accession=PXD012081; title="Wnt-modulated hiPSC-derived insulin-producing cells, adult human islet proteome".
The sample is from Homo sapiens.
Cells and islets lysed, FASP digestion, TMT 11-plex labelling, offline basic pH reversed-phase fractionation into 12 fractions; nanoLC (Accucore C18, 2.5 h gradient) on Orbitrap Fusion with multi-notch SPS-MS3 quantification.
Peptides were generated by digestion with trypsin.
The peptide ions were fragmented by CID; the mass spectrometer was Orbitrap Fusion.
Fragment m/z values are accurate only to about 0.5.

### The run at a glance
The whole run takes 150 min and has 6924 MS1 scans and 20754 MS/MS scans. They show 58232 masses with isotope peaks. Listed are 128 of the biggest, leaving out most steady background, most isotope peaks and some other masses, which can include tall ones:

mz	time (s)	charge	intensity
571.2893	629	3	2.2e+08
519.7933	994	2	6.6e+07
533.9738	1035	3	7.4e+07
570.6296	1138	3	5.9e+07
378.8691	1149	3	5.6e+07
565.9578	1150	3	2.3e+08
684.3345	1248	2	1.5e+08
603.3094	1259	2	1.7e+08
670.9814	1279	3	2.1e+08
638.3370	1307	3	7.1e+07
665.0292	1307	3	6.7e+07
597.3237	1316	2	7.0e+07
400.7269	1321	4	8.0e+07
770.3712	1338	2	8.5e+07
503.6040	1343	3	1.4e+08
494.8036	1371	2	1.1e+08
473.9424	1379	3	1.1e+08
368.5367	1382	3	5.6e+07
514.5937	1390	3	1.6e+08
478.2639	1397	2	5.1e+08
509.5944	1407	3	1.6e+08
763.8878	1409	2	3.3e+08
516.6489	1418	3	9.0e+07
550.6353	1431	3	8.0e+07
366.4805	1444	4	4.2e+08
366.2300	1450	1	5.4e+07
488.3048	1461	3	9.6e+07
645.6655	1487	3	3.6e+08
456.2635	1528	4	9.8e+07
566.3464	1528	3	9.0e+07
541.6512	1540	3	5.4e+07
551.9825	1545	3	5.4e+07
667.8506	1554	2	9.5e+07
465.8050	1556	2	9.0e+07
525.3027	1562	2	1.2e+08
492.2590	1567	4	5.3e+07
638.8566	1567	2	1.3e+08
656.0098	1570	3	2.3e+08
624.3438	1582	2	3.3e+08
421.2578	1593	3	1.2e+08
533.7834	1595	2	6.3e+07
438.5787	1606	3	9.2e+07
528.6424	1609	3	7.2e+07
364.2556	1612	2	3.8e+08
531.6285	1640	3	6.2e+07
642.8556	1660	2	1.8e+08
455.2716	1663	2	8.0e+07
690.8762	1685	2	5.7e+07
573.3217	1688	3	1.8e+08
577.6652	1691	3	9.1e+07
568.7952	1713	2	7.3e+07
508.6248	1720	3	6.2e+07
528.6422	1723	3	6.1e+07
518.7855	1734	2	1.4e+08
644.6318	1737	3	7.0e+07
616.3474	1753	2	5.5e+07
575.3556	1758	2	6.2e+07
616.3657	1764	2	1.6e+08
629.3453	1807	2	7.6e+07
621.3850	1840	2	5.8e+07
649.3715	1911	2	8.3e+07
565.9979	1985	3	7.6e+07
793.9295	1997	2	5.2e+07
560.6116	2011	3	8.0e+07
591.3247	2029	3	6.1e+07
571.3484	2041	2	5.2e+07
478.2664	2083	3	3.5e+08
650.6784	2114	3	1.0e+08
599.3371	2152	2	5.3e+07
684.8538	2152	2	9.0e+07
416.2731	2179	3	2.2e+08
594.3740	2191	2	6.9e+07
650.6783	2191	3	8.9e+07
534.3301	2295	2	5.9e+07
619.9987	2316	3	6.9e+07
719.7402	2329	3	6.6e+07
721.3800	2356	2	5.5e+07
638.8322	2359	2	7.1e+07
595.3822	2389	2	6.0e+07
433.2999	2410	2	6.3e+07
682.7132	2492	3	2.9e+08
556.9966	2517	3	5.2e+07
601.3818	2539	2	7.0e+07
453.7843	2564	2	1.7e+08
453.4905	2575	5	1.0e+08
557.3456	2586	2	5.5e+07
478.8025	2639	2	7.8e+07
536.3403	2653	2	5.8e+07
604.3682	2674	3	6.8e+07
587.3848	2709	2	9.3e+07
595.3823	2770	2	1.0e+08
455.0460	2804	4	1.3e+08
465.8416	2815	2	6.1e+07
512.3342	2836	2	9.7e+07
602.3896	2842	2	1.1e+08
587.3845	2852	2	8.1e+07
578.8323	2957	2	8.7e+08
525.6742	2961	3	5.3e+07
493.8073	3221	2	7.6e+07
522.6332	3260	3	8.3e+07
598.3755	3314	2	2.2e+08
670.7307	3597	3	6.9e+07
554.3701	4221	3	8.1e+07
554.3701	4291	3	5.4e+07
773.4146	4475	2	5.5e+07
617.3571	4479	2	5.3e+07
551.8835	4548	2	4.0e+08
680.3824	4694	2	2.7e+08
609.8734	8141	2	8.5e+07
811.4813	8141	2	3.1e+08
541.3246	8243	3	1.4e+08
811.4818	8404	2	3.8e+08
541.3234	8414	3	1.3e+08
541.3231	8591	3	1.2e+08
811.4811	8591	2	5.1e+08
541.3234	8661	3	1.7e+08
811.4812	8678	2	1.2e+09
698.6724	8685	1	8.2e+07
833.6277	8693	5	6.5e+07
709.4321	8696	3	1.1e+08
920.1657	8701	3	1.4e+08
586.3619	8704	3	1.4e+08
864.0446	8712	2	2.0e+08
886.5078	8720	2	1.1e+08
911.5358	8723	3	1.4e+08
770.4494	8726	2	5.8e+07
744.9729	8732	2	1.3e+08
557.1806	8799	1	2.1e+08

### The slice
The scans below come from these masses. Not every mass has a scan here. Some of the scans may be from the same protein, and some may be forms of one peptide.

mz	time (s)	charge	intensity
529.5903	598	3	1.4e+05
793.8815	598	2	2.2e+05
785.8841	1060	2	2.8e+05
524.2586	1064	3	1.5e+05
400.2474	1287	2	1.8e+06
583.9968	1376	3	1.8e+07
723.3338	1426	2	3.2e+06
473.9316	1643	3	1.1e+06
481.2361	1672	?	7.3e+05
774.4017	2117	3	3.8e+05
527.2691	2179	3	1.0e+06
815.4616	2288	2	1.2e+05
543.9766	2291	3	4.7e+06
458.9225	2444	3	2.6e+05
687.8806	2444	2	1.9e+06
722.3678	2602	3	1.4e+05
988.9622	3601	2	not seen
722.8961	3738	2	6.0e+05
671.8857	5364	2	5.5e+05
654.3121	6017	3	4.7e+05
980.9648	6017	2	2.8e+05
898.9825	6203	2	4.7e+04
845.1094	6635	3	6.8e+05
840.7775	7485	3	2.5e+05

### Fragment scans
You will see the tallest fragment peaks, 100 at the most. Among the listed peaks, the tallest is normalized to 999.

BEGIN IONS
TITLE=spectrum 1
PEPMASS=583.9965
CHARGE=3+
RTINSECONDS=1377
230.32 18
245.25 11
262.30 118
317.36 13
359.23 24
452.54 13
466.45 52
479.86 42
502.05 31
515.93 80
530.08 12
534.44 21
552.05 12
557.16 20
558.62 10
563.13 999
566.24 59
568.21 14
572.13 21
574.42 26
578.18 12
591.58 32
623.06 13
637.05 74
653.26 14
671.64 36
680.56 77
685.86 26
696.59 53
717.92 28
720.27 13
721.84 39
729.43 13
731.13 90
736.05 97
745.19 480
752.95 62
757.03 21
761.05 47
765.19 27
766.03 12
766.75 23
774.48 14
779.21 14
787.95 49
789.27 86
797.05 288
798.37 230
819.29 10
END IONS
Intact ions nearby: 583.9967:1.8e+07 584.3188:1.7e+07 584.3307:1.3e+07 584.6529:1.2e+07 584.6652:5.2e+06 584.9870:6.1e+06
Assignments: y(2) = 262.30, y(10)++ = 696.59, b(1) = 359.23, b(4)++ = 466.45, b(5)++ = 515.93, b(7)++ = 637.05, b(8)++ = 680.56, b(9)++ = 745.19, b(9)-H2O++ = 736.05
Peptide: [TMT6plex]-ESQK[TMT6plex]VELSESR, probability 99%
Source protein: DNA replication licensing factor MCM3 (MCM3, P25205)

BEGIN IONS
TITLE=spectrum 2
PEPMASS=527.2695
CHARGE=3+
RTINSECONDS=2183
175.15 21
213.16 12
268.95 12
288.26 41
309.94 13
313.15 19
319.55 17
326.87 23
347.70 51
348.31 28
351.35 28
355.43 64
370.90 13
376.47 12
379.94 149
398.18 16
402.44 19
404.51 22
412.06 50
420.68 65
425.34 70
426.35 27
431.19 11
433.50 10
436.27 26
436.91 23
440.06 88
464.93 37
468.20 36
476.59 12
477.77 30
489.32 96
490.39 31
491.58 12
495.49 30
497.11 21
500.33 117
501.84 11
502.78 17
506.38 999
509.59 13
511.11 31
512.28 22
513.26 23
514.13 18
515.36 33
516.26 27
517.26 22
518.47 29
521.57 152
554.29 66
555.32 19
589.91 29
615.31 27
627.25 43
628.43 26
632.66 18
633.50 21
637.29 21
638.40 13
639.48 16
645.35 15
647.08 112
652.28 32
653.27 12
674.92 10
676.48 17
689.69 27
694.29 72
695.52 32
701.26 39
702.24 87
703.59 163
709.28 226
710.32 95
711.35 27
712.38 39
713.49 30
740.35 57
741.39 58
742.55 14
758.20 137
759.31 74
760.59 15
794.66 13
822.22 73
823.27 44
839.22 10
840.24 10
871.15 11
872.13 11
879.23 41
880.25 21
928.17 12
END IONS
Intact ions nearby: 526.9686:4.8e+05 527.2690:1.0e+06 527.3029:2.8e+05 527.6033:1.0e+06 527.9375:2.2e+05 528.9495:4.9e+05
Assignments: y(1) = 175.15, y(2) = 288.26, y(3) = 425.34, y(4) = 554.29, y(5) = 701.26, y(6) = 758.20, y(6)++ = 379.94, y(7)++ = 436.27, b(2) = 489.32, b(3) = 652.28, b(4) = 709.28, b(6)++ = 440.06, b(9)++ = 647.08, b(10)++ = 703.59, precursor-H2O+++ = 521.57, y(3) M+1 = 426.35, b(2) M+1 = 490.39, y(4) M+1 = 555.32, b(3) M+1 = 653.27, b(4) M+1 = 710.32, y(6) M+1 = 759.31
Peptide: [TMT6plex]-VC[Carbamidomethyl]YGLGM[Oxidation]EHLR, probability 99%
Source protein: Receptor tyrosine-protein kinase erbB-2 (ERBB2, P04626)

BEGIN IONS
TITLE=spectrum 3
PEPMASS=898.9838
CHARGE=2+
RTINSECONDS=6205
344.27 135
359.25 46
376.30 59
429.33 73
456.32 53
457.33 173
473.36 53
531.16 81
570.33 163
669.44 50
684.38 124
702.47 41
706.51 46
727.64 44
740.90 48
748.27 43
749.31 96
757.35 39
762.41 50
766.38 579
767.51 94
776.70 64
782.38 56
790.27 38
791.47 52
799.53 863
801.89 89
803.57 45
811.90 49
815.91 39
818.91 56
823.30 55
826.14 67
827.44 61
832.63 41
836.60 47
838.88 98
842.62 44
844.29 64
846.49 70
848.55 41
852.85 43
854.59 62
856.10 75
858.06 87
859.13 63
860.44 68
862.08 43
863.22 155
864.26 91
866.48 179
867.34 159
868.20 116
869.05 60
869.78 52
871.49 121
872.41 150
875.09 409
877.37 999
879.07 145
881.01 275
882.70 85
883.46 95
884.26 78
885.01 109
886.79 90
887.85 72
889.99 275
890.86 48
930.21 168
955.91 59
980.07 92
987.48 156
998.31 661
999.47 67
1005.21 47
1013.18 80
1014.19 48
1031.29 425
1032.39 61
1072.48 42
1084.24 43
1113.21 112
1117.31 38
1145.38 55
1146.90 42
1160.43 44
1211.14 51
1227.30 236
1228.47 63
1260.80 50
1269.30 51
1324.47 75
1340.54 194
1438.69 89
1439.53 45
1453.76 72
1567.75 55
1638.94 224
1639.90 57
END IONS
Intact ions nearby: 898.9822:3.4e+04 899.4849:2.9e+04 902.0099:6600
Assignments: y(3) = 359.25, y(6) = 669.44, y(7) = 766.38, y(9) = 998.31, y(10) = 1113.21, y(11) = 1227.30, y(12) = 1340.54, y(13) = 1453.76, b(1) = 344.27, b(2) = 457.33, b(3) = 570.33, b(4) = 684.38, b(5) = 799.53, b(6) = 930.21, b(7) = 1031.29, b(10) = 1324.47, b(11) = 1438.69, y(7)-H2O = 748.27, y(7)-NH3 = 749.31, b(5)-NH3 = 782.38, a(2) = 429.33, precursor-H2O++ = 889.99, y(7) M+1 = 767.51, y(9) M+1 = 999.47, b(7) M+1 = 1032.39, y(11) M+1 = 1228.47, b(11) M+1 = 1439.53
Peptide: [TMT6plex]-NLLNDMTPPVNPSR, probability 99%
Source protein: Calnexin (CANX, P27824)

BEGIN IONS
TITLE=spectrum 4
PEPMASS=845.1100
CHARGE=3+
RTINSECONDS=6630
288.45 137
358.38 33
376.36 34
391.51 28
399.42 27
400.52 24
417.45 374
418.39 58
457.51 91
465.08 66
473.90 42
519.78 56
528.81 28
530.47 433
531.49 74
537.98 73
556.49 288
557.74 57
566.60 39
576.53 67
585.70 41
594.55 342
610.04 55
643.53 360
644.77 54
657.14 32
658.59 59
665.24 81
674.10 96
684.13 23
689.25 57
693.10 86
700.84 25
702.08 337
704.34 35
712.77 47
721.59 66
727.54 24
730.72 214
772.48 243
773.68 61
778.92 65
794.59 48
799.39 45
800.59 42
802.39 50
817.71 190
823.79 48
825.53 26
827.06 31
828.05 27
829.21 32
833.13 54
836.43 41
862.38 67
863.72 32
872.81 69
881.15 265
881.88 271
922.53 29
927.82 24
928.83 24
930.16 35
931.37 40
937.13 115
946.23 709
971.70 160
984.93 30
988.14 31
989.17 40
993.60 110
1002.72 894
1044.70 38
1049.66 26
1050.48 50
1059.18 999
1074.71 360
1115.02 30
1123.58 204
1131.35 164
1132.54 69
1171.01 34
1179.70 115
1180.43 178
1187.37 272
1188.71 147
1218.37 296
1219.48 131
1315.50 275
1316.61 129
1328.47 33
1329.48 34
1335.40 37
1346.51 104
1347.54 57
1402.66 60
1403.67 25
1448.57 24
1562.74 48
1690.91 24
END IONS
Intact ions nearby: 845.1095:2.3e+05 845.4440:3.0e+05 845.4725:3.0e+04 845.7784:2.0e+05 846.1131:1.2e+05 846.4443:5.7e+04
Assignments: y(2) = 288.45, y(3) = 417.45, y(4) = 530.47, y(6) = 772.48, y(8) = 971.70, y(10)++ = 610.04, y(11)++ = 674.10, y(13)++ = 794.59, b(1) = 358.38, b(2) = 457.51, b(3) = 556.49, b(6) = 817.71, b(8) = 1074.71, b(9)++ = 594.55, b(10)++ = 658.59, b(11)++ = 702.08, b(12) = 1562.74, b(13) = 1690.91, b(14)++ = 881.88, b(16)++ = 1002.72, b(17)++ = 1059.18, b(18)++ = 1123.58, b(19)++ = 1180.43, y(3)-H2O = 399.42, y(7)-H2O = 825.53, y(11)-H2O++ = 665.24, b(11)-H2O++ = 693.10, b(16)-H2O++ = 993.60, y(5) or b(4) = 643.53, y(12)++ or b(5) = 730.72, b(15)-H2O++ or y(16)-H2O++ = 937.13, y(16)++ or b(15)++ = 946.23, y(3) M+1 = 418.39, y(4) M+1 = 531.49, y(6) M+1 = 773.68
Peptide: [TMT6plex]-QVVSSSEQLQSC[Carbamidomethyl]QAEIIELR, probability 99%
Source protein: Keratin, type I cuticular Ha5 (KRT35, Q92764) (or a close relative), a common contaminant

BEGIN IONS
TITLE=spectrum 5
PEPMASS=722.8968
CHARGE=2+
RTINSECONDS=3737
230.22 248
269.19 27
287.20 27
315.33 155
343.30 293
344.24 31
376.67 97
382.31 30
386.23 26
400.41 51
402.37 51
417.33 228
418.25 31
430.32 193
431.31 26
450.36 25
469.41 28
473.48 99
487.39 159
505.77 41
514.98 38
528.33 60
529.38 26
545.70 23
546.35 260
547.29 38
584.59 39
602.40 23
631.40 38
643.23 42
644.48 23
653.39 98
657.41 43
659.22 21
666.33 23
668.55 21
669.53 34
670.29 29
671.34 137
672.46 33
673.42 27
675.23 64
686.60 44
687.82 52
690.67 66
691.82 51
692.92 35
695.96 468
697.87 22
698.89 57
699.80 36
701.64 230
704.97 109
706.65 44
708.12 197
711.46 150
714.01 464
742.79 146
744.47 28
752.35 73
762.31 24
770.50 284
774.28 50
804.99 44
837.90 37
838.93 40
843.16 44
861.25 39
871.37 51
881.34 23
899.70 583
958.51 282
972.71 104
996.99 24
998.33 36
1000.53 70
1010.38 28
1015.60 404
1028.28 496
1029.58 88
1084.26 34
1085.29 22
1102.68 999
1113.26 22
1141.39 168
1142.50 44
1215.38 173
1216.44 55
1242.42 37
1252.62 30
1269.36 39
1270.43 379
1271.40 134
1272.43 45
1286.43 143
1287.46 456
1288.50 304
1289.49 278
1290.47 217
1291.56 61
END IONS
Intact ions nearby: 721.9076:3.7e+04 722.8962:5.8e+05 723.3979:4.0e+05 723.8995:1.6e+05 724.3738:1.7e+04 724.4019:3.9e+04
Assignments: y(3) = 417.33, y(4) = 546.35, y(8) = 958.51, y(9) = 1015.60, y(10) = 1102.68, b(1) = 343.30, b(2) = 430.32, b(3) = 487.39, b(5) = 671.34, b(6) = 770.50, b(7) = 899.70, y(2)-NH3 = 287.20, y(4)-H2O = 528.33, y(5)-H2O = 657.41, b(3)-H2O = 469.41, b(5)-H2O = 653.39, b(10)-H2O = 1252.62, a(1) = 315.33, a(2) = 402.37, precursor-H2O++ = 714.01, y(3) M+1 = 418.25, y(4) M+1 = 547.29, b(5) M+1 = 672.46
Peptide: [TMT6plex]-LSGPSVEELER, probability 99%
Source protein: Golgi-associated PDZ and coiled-coil motif-containing protein (GOPC, Q9HD26)

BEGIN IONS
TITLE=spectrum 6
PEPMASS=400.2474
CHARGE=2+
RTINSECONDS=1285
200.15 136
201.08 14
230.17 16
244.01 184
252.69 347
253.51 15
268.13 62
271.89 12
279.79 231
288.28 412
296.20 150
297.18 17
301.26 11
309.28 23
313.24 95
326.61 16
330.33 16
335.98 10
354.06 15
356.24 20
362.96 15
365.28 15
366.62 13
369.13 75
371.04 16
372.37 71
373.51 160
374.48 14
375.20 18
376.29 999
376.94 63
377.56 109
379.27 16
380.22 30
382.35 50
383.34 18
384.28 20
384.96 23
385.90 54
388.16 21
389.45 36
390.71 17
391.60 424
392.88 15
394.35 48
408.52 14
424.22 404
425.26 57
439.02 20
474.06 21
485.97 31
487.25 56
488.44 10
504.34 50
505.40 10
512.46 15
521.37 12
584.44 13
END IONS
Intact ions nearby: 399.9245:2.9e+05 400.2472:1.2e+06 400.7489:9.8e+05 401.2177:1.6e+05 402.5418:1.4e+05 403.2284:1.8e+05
Assignments: no assignments
Peptide: no reliable match

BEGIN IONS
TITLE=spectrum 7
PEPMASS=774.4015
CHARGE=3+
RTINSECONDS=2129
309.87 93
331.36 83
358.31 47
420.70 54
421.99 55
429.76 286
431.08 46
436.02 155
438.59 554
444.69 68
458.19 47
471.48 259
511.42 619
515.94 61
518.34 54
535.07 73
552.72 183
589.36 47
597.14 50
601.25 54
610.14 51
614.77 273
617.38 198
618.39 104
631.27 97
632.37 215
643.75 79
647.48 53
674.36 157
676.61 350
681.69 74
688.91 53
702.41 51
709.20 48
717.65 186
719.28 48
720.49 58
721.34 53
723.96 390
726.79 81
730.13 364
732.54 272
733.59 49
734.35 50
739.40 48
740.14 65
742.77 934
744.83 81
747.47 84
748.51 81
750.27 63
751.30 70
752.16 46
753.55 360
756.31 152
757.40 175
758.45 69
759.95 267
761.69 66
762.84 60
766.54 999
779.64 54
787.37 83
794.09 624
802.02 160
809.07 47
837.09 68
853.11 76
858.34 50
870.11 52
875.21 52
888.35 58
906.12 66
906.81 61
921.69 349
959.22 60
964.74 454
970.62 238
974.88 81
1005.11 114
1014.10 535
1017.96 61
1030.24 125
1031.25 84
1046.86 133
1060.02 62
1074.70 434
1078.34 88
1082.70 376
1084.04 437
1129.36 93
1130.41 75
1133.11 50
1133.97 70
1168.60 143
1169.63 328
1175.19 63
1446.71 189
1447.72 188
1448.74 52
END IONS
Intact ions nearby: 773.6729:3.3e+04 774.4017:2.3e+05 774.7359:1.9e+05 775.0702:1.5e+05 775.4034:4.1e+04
Assignments: y(2) = 331.36, y(5)++ = 309.87, y(6) = 747.47, y(7)++ = 438.59, y(13)++ = 717.65, y(19)++ = 974.88, y(20)++ = 1017.96, b(4) = 518.34, b(5) = 617.38, b(6) = 674.36, b(7) = 787.37, b(10)++ = 515.94, b(14) = 1446.71, b(14)++ = 723.96, b(14) M+1 = 1447.72
Peptide: [TMT6plex]-GSSGVGLTAAVTTDQETGERR, probability 99%
Source protein: DNA replication licensing factor MCM3 (MCM3, P25205)

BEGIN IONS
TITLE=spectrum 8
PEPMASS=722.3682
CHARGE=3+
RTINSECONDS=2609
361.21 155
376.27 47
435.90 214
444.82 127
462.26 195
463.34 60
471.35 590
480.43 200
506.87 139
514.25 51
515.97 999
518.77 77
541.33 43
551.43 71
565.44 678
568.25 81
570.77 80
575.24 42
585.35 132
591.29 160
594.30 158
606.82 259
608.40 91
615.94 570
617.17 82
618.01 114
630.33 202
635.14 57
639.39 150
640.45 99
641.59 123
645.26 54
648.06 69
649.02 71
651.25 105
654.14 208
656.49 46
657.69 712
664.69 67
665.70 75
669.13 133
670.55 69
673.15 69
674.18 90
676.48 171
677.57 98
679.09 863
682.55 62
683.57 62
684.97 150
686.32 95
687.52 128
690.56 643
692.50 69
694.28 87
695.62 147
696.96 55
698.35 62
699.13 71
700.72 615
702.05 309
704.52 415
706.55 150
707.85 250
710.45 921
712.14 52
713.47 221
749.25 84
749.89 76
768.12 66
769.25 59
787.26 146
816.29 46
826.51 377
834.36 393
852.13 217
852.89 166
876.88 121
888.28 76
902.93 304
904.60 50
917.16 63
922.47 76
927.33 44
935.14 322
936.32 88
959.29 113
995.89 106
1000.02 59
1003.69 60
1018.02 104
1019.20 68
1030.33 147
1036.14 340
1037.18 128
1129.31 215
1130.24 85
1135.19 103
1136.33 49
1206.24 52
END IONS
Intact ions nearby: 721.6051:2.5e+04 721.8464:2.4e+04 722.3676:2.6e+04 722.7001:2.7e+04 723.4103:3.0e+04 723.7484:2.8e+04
Against scan 7, the neutral mass is about 156.10 Da lighter. Recurring here: scan 7's b(6), b(7) and b(10)++. Shifted by that mass, divided by the ion's charge: that scan's y(13)++ to 639.39 (y(12)++ here).
Assignments: y(7) = 834.36, y(8) = 935.14, y(9) = 1036.14, y(10) = 1135.19, y(10)++ = 568.25, y(11) = 1206.24, y(12)++ = 639.39, b(6) = 674.18, b(7) = 787.26, b(8) = 888.28, b(9) = 959.29, b(10) = 1030.33, b(10)++ = 515.97, b(11) = 1129.31, b(11)++ = 565.44, b(12)++ = 615.94, b(16)++ = 852.13, b(17)++ = 902.93, b(19)++ = 995.89, y(8)-H2O = 917.16, b(12)-H2O++ = 606.82, y(8) M+1 = 936.32, y(9) M+1 = 1037.18, b(11) M+1 = 1130.24, y(10) M+1 = 1136.33
Peptide: [TMT6plex]-GSSGVGLTAAVTTDQETGER, probability 99%
Source protein: DNA replication licensing factor MCM3 (MCM3, P25205)

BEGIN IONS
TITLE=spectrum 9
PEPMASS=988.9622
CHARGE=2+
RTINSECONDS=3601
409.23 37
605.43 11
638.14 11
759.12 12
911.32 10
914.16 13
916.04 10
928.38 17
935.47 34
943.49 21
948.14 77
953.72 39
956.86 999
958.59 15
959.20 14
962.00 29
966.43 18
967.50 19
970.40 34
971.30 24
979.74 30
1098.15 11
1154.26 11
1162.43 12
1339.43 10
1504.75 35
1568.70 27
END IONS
Assignments: y(3) = 409.23, b(6) = 970.40, b(11) = 1568.70, precursor-H2O++ = 979.74, b(6) M+1 = 971.30
Peptide: [TMT6plex]-SC[Carbamidomethyl]QAM[Oxidation]FQQINDSFR, probability 90%
Source protein: Enhancer of mRNA-decapping protein 4 (EDC4, Q6P2E9)

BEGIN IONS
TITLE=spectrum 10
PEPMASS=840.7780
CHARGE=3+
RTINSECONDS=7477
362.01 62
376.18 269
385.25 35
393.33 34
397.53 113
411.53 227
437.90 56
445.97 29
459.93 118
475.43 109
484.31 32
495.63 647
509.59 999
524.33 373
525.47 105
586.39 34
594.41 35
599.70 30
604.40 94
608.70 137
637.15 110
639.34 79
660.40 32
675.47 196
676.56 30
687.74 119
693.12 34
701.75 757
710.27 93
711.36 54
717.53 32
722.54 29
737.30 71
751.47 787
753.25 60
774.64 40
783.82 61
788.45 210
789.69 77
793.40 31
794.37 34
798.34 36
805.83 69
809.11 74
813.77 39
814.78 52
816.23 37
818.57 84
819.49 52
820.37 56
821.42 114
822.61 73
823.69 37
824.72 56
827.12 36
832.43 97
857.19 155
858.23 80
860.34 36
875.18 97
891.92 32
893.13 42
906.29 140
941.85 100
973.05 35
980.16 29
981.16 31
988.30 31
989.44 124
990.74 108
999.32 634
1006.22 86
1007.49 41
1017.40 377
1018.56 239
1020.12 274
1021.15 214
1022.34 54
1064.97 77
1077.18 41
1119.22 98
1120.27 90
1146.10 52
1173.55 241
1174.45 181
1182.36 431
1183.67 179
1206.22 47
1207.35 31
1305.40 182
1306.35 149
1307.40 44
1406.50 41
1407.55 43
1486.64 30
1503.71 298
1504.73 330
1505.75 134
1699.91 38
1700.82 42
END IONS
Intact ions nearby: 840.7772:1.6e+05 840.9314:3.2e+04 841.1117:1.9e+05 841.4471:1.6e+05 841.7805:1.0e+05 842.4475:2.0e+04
Assignments: y(4) = 524.33, y(6) = 710.27, y(7) = 857.19, y(8) = 1020.12, y(9) = 1119.22, y(11) = 1305.40, y(12) = 1406.50, y(13) = 1503.71, b(3) = 821.42, b(3)++ = 411.53, b(4)++ = 459.93, b(5) = 1017.40, b(5)++ = 509.59, b(7)++ = 608.70, b(8)++ = 637.15, b(9)++ = 701.75, b(11)++ = 832.43, b(12)++ = 906.29, b(13)++ = 941.85, b(14)++ = 999.32, b(17)++ = 1173.55, a(5) = 989.44, y(4) M+1 = 525.47, y(6) M+1 = 711.36, b(3) M+1 = 822.61, y(7) M+1 = 858.23, b(5) M+1 = 1018.56, y(8) M+1 = 1021.15, y(11) M+1 = 1306.35, y(12) M+1 = 1407.55, y(13) M+1 = 1504.73
Peptide: [TMT6plex]-YK[TMT6plex]APVPTGEVYFADSFDR, probability 99%
Source protein: Calnexin (CANX, P27824)

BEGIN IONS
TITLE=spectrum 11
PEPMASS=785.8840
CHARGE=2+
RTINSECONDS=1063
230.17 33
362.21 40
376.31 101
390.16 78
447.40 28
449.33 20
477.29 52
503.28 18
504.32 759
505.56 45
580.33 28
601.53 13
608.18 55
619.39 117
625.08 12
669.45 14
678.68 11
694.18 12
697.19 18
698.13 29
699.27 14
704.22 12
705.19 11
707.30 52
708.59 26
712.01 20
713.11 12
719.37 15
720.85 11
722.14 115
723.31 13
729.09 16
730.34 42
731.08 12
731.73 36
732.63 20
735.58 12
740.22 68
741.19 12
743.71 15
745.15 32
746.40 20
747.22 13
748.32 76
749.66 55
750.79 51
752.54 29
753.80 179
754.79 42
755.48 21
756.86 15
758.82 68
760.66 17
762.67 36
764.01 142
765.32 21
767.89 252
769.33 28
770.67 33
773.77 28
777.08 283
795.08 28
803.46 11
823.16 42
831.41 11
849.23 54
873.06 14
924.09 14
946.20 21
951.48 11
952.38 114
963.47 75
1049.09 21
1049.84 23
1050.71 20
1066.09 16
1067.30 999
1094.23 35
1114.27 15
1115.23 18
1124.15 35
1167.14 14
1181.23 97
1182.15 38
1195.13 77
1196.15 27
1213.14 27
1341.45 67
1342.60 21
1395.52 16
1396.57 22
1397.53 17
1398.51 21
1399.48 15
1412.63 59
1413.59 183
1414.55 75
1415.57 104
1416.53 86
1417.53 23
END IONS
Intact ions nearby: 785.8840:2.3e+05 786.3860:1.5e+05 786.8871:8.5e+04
Assignments: y(1) = 376.31, y(2) = 447.40, y(3) = 504.32, y(4) = 619.39, y(5) = 748.32, y(7) = 963.47, y(9) = 1181.23, b(1) = 390.16, b(2) = 477.29, b(3) = 608.18, b(4) = 722.14, b(5) = 823.16, b(6) = 952.38, b(7) = 1067.30, y(5)-H2O = 730.34, a(1) = 362.21, a(3) = 580.33, precursor-H2O++ = 777.08, b(4) M+1 = 723.31, y(9) M+1 = 1182.15
Peptide: [TMT6plex]-C[Carbamidomethyl]SMNTEDGAK[TMT6plex], probability 99%
Source protein: (E3-independent) E2 ubiquitin-conjugating enzyme (UBE2O, Q9C0C9)

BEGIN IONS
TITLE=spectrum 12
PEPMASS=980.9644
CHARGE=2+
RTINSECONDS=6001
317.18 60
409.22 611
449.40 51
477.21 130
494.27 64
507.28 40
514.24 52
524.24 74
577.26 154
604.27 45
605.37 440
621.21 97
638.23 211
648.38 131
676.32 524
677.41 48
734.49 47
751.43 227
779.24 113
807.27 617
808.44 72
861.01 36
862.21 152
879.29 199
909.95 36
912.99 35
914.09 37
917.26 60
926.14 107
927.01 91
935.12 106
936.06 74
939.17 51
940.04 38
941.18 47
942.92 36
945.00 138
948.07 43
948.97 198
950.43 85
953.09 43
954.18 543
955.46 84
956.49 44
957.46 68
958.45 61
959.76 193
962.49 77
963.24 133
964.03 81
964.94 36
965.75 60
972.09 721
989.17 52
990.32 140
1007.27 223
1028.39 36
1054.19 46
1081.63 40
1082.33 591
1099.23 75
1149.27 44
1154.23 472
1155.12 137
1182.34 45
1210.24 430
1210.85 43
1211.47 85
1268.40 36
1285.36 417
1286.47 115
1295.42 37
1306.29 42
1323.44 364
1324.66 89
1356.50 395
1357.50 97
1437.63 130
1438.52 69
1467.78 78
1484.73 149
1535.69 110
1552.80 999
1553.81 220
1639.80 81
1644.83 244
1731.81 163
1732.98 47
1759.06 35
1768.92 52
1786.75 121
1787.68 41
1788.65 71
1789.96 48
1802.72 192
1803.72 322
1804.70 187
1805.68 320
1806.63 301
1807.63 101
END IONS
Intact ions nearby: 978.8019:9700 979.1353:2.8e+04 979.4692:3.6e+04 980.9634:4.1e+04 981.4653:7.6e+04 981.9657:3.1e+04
Against scan 9, the neutral mass is about 16.00 Da lighter. Recurring here: scan 9's y(3). Shifted by that mass: scan 9's b(6) to 954.18, b(11) to 1552.80.
Assignments: y(3) = 409.22, y(4) = 524.24, y(5) = 638.23, y(6) = 751.43, y(7) = 879.29, y(8) = 1007.27, y(9) = 1154.23, y(10) = 1285.36, y(11) = 1356.50, y(12) = 1484.73, y(13) = 1644.83, b(1) = 317.18, b(2) = 477.21, b(3) = 605.37, b(4) = 676.32, b(5) = 807.27, b(6) = 954.18, b(7) = 1082.33, b(8) = 1210.24, b(9) = 1323.44, b(10) = 1437.63, b(11) = 1552.80, b(12) = 1639.80, b(13) = 1786.75, y(5)-NH3 = 621.21, y(7)-NH3 = 862.21, y(8)-NH3 = 990.32, y(10)-NH3 = 1268.40, b(11)-NH3 = 1535.69, a(3) = 577.26, a(4) = 648.38, a(5) = 779.24, a(8) = 1182.34, a(9) = 1295.42, precursor-H2O++ = 972.09, b(4) M+1 = 677.41, b(5) M+1 = 808.44, y(9) M+1 = 1155.12, y(10) M+1 = 1286.47, y(11) M+1 = 1357.50, b(10) M+1 = 1438.52, b(11) M+1 = 1553.81, b(13) M+1 = 1787.68
Peptide: [TMT6plex]-SC[Carbamidomethyl]QAMFQQINDSFR, probability 99%
Source protein: Enhancer of mRNA-decapping protein 4 (EDC4, Q6P2E9)

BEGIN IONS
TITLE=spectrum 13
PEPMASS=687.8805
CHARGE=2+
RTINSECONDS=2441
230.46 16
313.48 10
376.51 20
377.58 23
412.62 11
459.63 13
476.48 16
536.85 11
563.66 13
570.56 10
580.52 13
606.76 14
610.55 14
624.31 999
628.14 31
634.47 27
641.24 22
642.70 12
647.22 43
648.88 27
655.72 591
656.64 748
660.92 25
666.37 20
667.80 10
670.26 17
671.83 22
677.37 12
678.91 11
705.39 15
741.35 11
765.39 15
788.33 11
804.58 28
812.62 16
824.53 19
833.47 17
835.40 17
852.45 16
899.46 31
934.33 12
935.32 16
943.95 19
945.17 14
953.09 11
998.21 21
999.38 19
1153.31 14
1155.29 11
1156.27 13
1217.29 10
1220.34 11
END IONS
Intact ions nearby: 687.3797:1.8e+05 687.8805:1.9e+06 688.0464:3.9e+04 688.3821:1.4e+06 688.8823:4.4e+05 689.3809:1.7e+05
Assignments: y(6) = 899.46, b(4) = 634.47
Peptide: [TMT6plex]-M[Oxidation]VSAAFM[Oxidation]K[TMT6plex], probability 90%
Source protein: DNA replication licensing factor MCM3 (MCM3, P25205)

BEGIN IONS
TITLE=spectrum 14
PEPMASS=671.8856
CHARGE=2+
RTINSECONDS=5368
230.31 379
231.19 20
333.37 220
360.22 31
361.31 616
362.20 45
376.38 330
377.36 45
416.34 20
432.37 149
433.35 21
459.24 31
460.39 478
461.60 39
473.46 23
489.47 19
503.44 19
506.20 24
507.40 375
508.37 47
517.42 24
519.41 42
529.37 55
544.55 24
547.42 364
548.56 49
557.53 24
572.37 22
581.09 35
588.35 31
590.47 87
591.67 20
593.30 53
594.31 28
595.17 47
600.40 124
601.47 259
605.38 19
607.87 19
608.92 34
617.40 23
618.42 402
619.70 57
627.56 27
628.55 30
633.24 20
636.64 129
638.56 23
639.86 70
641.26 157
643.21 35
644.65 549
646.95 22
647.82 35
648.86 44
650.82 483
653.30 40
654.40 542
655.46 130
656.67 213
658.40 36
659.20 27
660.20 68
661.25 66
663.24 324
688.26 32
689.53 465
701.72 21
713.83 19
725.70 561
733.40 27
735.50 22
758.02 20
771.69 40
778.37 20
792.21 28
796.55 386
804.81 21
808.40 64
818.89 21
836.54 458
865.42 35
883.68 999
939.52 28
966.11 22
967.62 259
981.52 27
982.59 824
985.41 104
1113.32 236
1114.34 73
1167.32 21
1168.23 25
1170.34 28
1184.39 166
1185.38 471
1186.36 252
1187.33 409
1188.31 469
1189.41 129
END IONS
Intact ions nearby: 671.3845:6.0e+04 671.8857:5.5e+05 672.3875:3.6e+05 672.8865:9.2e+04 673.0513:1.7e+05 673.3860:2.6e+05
Assignments: y(1) = 376.38, y(2) = 507.40, y(3) = 654.40, y(4) = 725.70, y(5) = 796.55, y(6) = 883.68, y(7) = 982.59, b(1) = 361.31, b(2) = 460.39, b(3) = 547.42, b(4) = 618.42, b(5) = 689.53, b(6) = 836.54, b(7) = 967.62, y(2)-H2O = 489.47, b(3)-H2O = 529.37, b(4)-H2O = 600.40, a(1) = 333.37, a(2) = 432.37, a(3) = 519.41, a(4) = 590.47, precursor-H2O++ = 663.24, b(1) M+1 = 362.20, y(1) M+1 = 377.36, y(2) M+1 = 508.37, b(3) M+1 = 548.56, y(3) M+1 = 655.46
Peptide: [TMT6plex]-MVSAAFMK[TMT6plex], probability 99%
Source protein: DNA replication licensing factor MCM3 (MCM3, P25205)

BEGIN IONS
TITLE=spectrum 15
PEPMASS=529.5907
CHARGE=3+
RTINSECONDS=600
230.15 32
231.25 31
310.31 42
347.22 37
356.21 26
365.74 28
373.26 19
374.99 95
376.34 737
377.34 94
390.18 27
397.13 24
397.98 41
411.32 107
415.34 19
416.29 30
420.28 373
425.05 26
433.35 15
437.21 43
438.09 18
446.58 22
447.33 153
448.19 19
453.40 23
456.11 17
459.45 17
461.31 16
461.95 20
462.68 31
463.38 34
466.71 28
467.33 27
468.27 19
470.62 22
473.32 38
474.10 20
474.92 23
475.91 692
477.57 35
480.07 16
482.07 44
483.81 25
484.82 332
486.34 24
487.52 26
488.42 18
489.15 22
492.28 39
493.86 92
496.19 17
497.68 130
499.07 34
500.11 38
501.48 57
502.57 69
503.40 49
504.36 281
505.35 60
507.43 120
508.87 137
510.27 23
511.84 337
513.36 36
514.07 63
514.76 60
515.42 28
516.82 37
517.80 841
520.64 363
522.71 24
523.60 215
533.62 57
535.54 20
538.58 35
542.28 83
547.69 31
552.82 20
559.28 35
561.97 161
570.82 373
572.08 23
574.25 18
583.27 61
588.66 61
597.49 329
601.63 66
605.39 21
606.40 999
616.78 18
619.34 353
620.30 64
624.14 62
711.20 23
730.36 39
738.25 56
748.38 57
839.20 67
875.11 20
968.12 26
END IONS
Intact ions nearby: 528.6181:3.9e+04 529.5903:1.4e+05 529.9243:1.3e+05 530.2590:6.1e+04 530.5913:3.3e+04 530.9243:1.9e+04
Compared with scan 11, the neutral mass is about 16.00 Da heavier. Shared peaks include that scan's b(1), y(1), y(2), y(3), y(4) and y(5). Moved by the same mass: that scan's b(4) to 738.25.
Assignments: y(1) = 376.34, y(2) = 447.33, y(3) = 504.36, y(4) = 619.34, y(5) = 748.38, y(5)++ = 374.99, b(1) = 390.18, b(4) = 738.25, b(5)++ = 420.28, b(6)++ = 484.82, b(7)++ = 542.28, b(8)++ = 570.82, b(9)++ = 606.40, y(3)-H2O = 486.34, b(5)-H2O++ = 411.32, b(6)-H2O++ = 475.91, b(8)-H2O++ = 561.97, b(9)-H2O++ = 597.49, precursor-H2O+++ = 523.60, y(1) M+1 = 377.34, y(2) M+1 = 448.19, y(3) M+1 = 505.35, y(4) M+1 = 620.30
Peptide: [TMT6plex]-C[Carbamidomethyl]SM[Oxidation]NTEDGAK[TMT6plex], probability 99%
Source protein: (E3-independent) E2 ubiquitin-conjugating enzyme (UBE2O, Q9C0C9)

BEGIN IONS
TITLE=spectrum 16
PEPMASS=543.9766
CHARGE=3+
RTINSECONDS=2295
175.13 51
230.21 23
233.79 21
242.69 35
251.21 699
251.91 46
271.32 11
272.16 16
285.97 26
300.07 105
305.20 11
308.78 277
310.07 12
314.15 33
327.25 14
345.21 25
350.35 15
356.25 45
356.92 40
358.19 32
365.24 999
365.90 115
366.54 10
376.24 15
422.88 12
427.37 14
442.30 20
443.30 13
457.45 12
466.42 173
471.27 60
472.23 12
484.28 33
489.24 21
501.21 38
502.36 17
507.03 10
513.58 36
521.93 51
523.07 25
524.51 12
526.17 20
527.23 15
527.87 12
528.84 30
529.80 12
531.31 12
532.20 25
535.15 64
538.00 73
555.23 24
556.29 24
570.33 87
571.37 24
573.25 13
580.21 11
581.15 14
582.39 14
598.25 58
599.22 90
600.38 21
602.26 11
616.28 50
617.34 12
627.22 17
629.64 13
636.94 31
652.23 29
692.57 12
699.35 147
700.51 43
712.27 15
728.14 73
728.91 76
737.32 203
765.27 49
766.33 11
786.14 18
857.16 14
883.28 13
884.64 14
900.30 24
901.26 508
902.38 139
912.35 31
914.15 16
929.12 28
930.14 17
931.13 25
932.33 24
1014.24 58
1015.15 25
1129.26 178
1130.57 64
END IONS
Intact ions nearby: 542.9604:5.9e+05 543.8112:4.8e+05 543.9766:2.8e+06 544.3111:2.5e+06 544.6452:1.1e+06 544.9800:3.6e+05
Assignments: y(1) = 175.13, y(4) = 501.21, y(4)++ = 251.21, y(5) = 616.28, y(5)++ = 308.78, y(6)++ = 365.24, y(8)++ = 466.42, y(11)++ = 636.94, b(1) = 358.19, b(2) = 471.27, b(3) = 570.33, b(4) = 699.35, b(6) = 901.26, y(2)-NH3 = 314.15, y(4)-NH3 = 484.28, y(5)-H2O = 598.25, y(5)-NH3 = 599.22, b(2) M+1 = 472.23, y(4) M+1 = 502.36, b(3) M+1 = 571.37, y(5)-NH3 M+1 = 600.38, y(5) M+1 = 617.34, b(4) M+1 = 700.51, b(6) M+1 = 902.38
Peptide: [TMT6plex]-QLVESDIN[Deamidated]GLRR, probability 98%
Source protein: Keratin, type I cuticular Ha5 (KRT35, Q92764) (or a close relative), a common contaminant

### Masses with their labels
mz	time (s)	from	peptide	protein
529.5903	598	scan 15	[TMT6plex]-C[Carbamidomethyl]SM[Oxidation]NTEDGAK[TMT6plex]	UBE2O
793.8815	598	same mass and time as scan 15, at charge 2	[TMT6plex]-C[Carbamidomethyl]SM[Oxidation]NTEDGAK[TMT6plex]	UBE2O
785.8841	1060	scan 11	[TMT6plex]-C[Carbamidomethyl]SMNTEDGAK[TMT6plex]	UBE2O
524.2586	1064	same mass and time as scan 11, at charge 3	[TMT6plex]-C[Carbamidomethyl]SMNTEDGAK[TMT6plex]	UBE2O
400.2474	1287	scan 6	unknown	-
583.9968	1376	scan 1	[TMT6plex]-ESQK[TMT6plex]VELSESR	MCM3
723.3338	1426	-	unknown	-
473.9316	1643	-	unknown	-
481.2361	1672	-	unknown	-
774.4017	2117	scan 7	[TMT6plex]-GSSGVGLTAAVTTDQETGERR	MCM3
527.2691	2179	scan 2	[TMT6plex]-VC[Carbamidomethyl]YGLGM[Oxidation]EHLR	ERBB2
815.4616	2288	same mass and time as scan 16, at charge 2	[TMT6plex]-QLVESDIN[Deamidated]GLRR	KRT35 (or a close relative), a contaminant
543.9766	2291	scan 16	[TMT6plex]-QLVESDIN[Deamidated]GLRR	KRT35 (or a close relative), a contaminant
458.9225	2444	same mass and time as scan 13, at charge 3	[TMT6plex]-M[Oxidation]VSAAFM[Oxidation]K[TMT6plex]	MCM3
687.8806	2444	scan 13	[TMT6plex]-M[Oxidation]VSAAFM[Oxidation]K[TMT6plex]	MCM3
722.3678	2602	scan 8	[TMT6plex]-GSSGVGLTAAVTTDQETGER	MCM3
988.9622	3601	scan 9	[TMT6plex]-SC[Carbamidomethyl]QAM[Oxidation]FQQINDSFR	EDC4
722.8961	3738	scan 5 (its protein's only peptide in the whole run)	[TMT6plex]-LSGPSVEELER	GOPC (rests on one peptide)
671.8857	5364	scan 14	[TMT6plex]-MVSAAFMK[TMT6plex]	MCM3
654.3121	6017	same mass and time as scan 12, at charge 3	[TMT6plex]-SC[Carbamidomethyl]QAMFQQINDSFR	EDC4
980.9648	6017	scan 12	[TMT6plex]-SC[Carbamidomethyl]QAMFQQINDSFR	EDC4
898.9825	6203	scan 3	[TMT6plex]-NLLNDMTPPVNPSR	CANX
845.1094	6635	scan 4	[TMT6plex]-QVVSSSEQLQSC[Carbamidomethyl]QAEIIELR	KRT35 (or a close relative), a contaminant
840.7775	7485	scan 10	[TMT6plex]-YK[TMT6plex]APVPTGEVYFADSFDR	CANX

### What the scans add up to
- Scans 1, 7, 8, 13 and 14: 4 peptides of DNA replication licensing factor MCM3 (MCM3, P25205). These scans cover residues 372-392, 562-569 and 733-743 of its 808 residues.
- Scans 3 and 10: 2 peptides of Calnexin (CANX, P27824). These scans cover residues 60-77 and 261-274 of its 592 residues.
- Scans 4 and 16: 2 peptides of Keratin, type I cuticular Ha5 (KRT35, Q92764), a common contaminant. These scans cover residues 194-205 and 298-317 of its 455 residues. Each could also come from a close relative.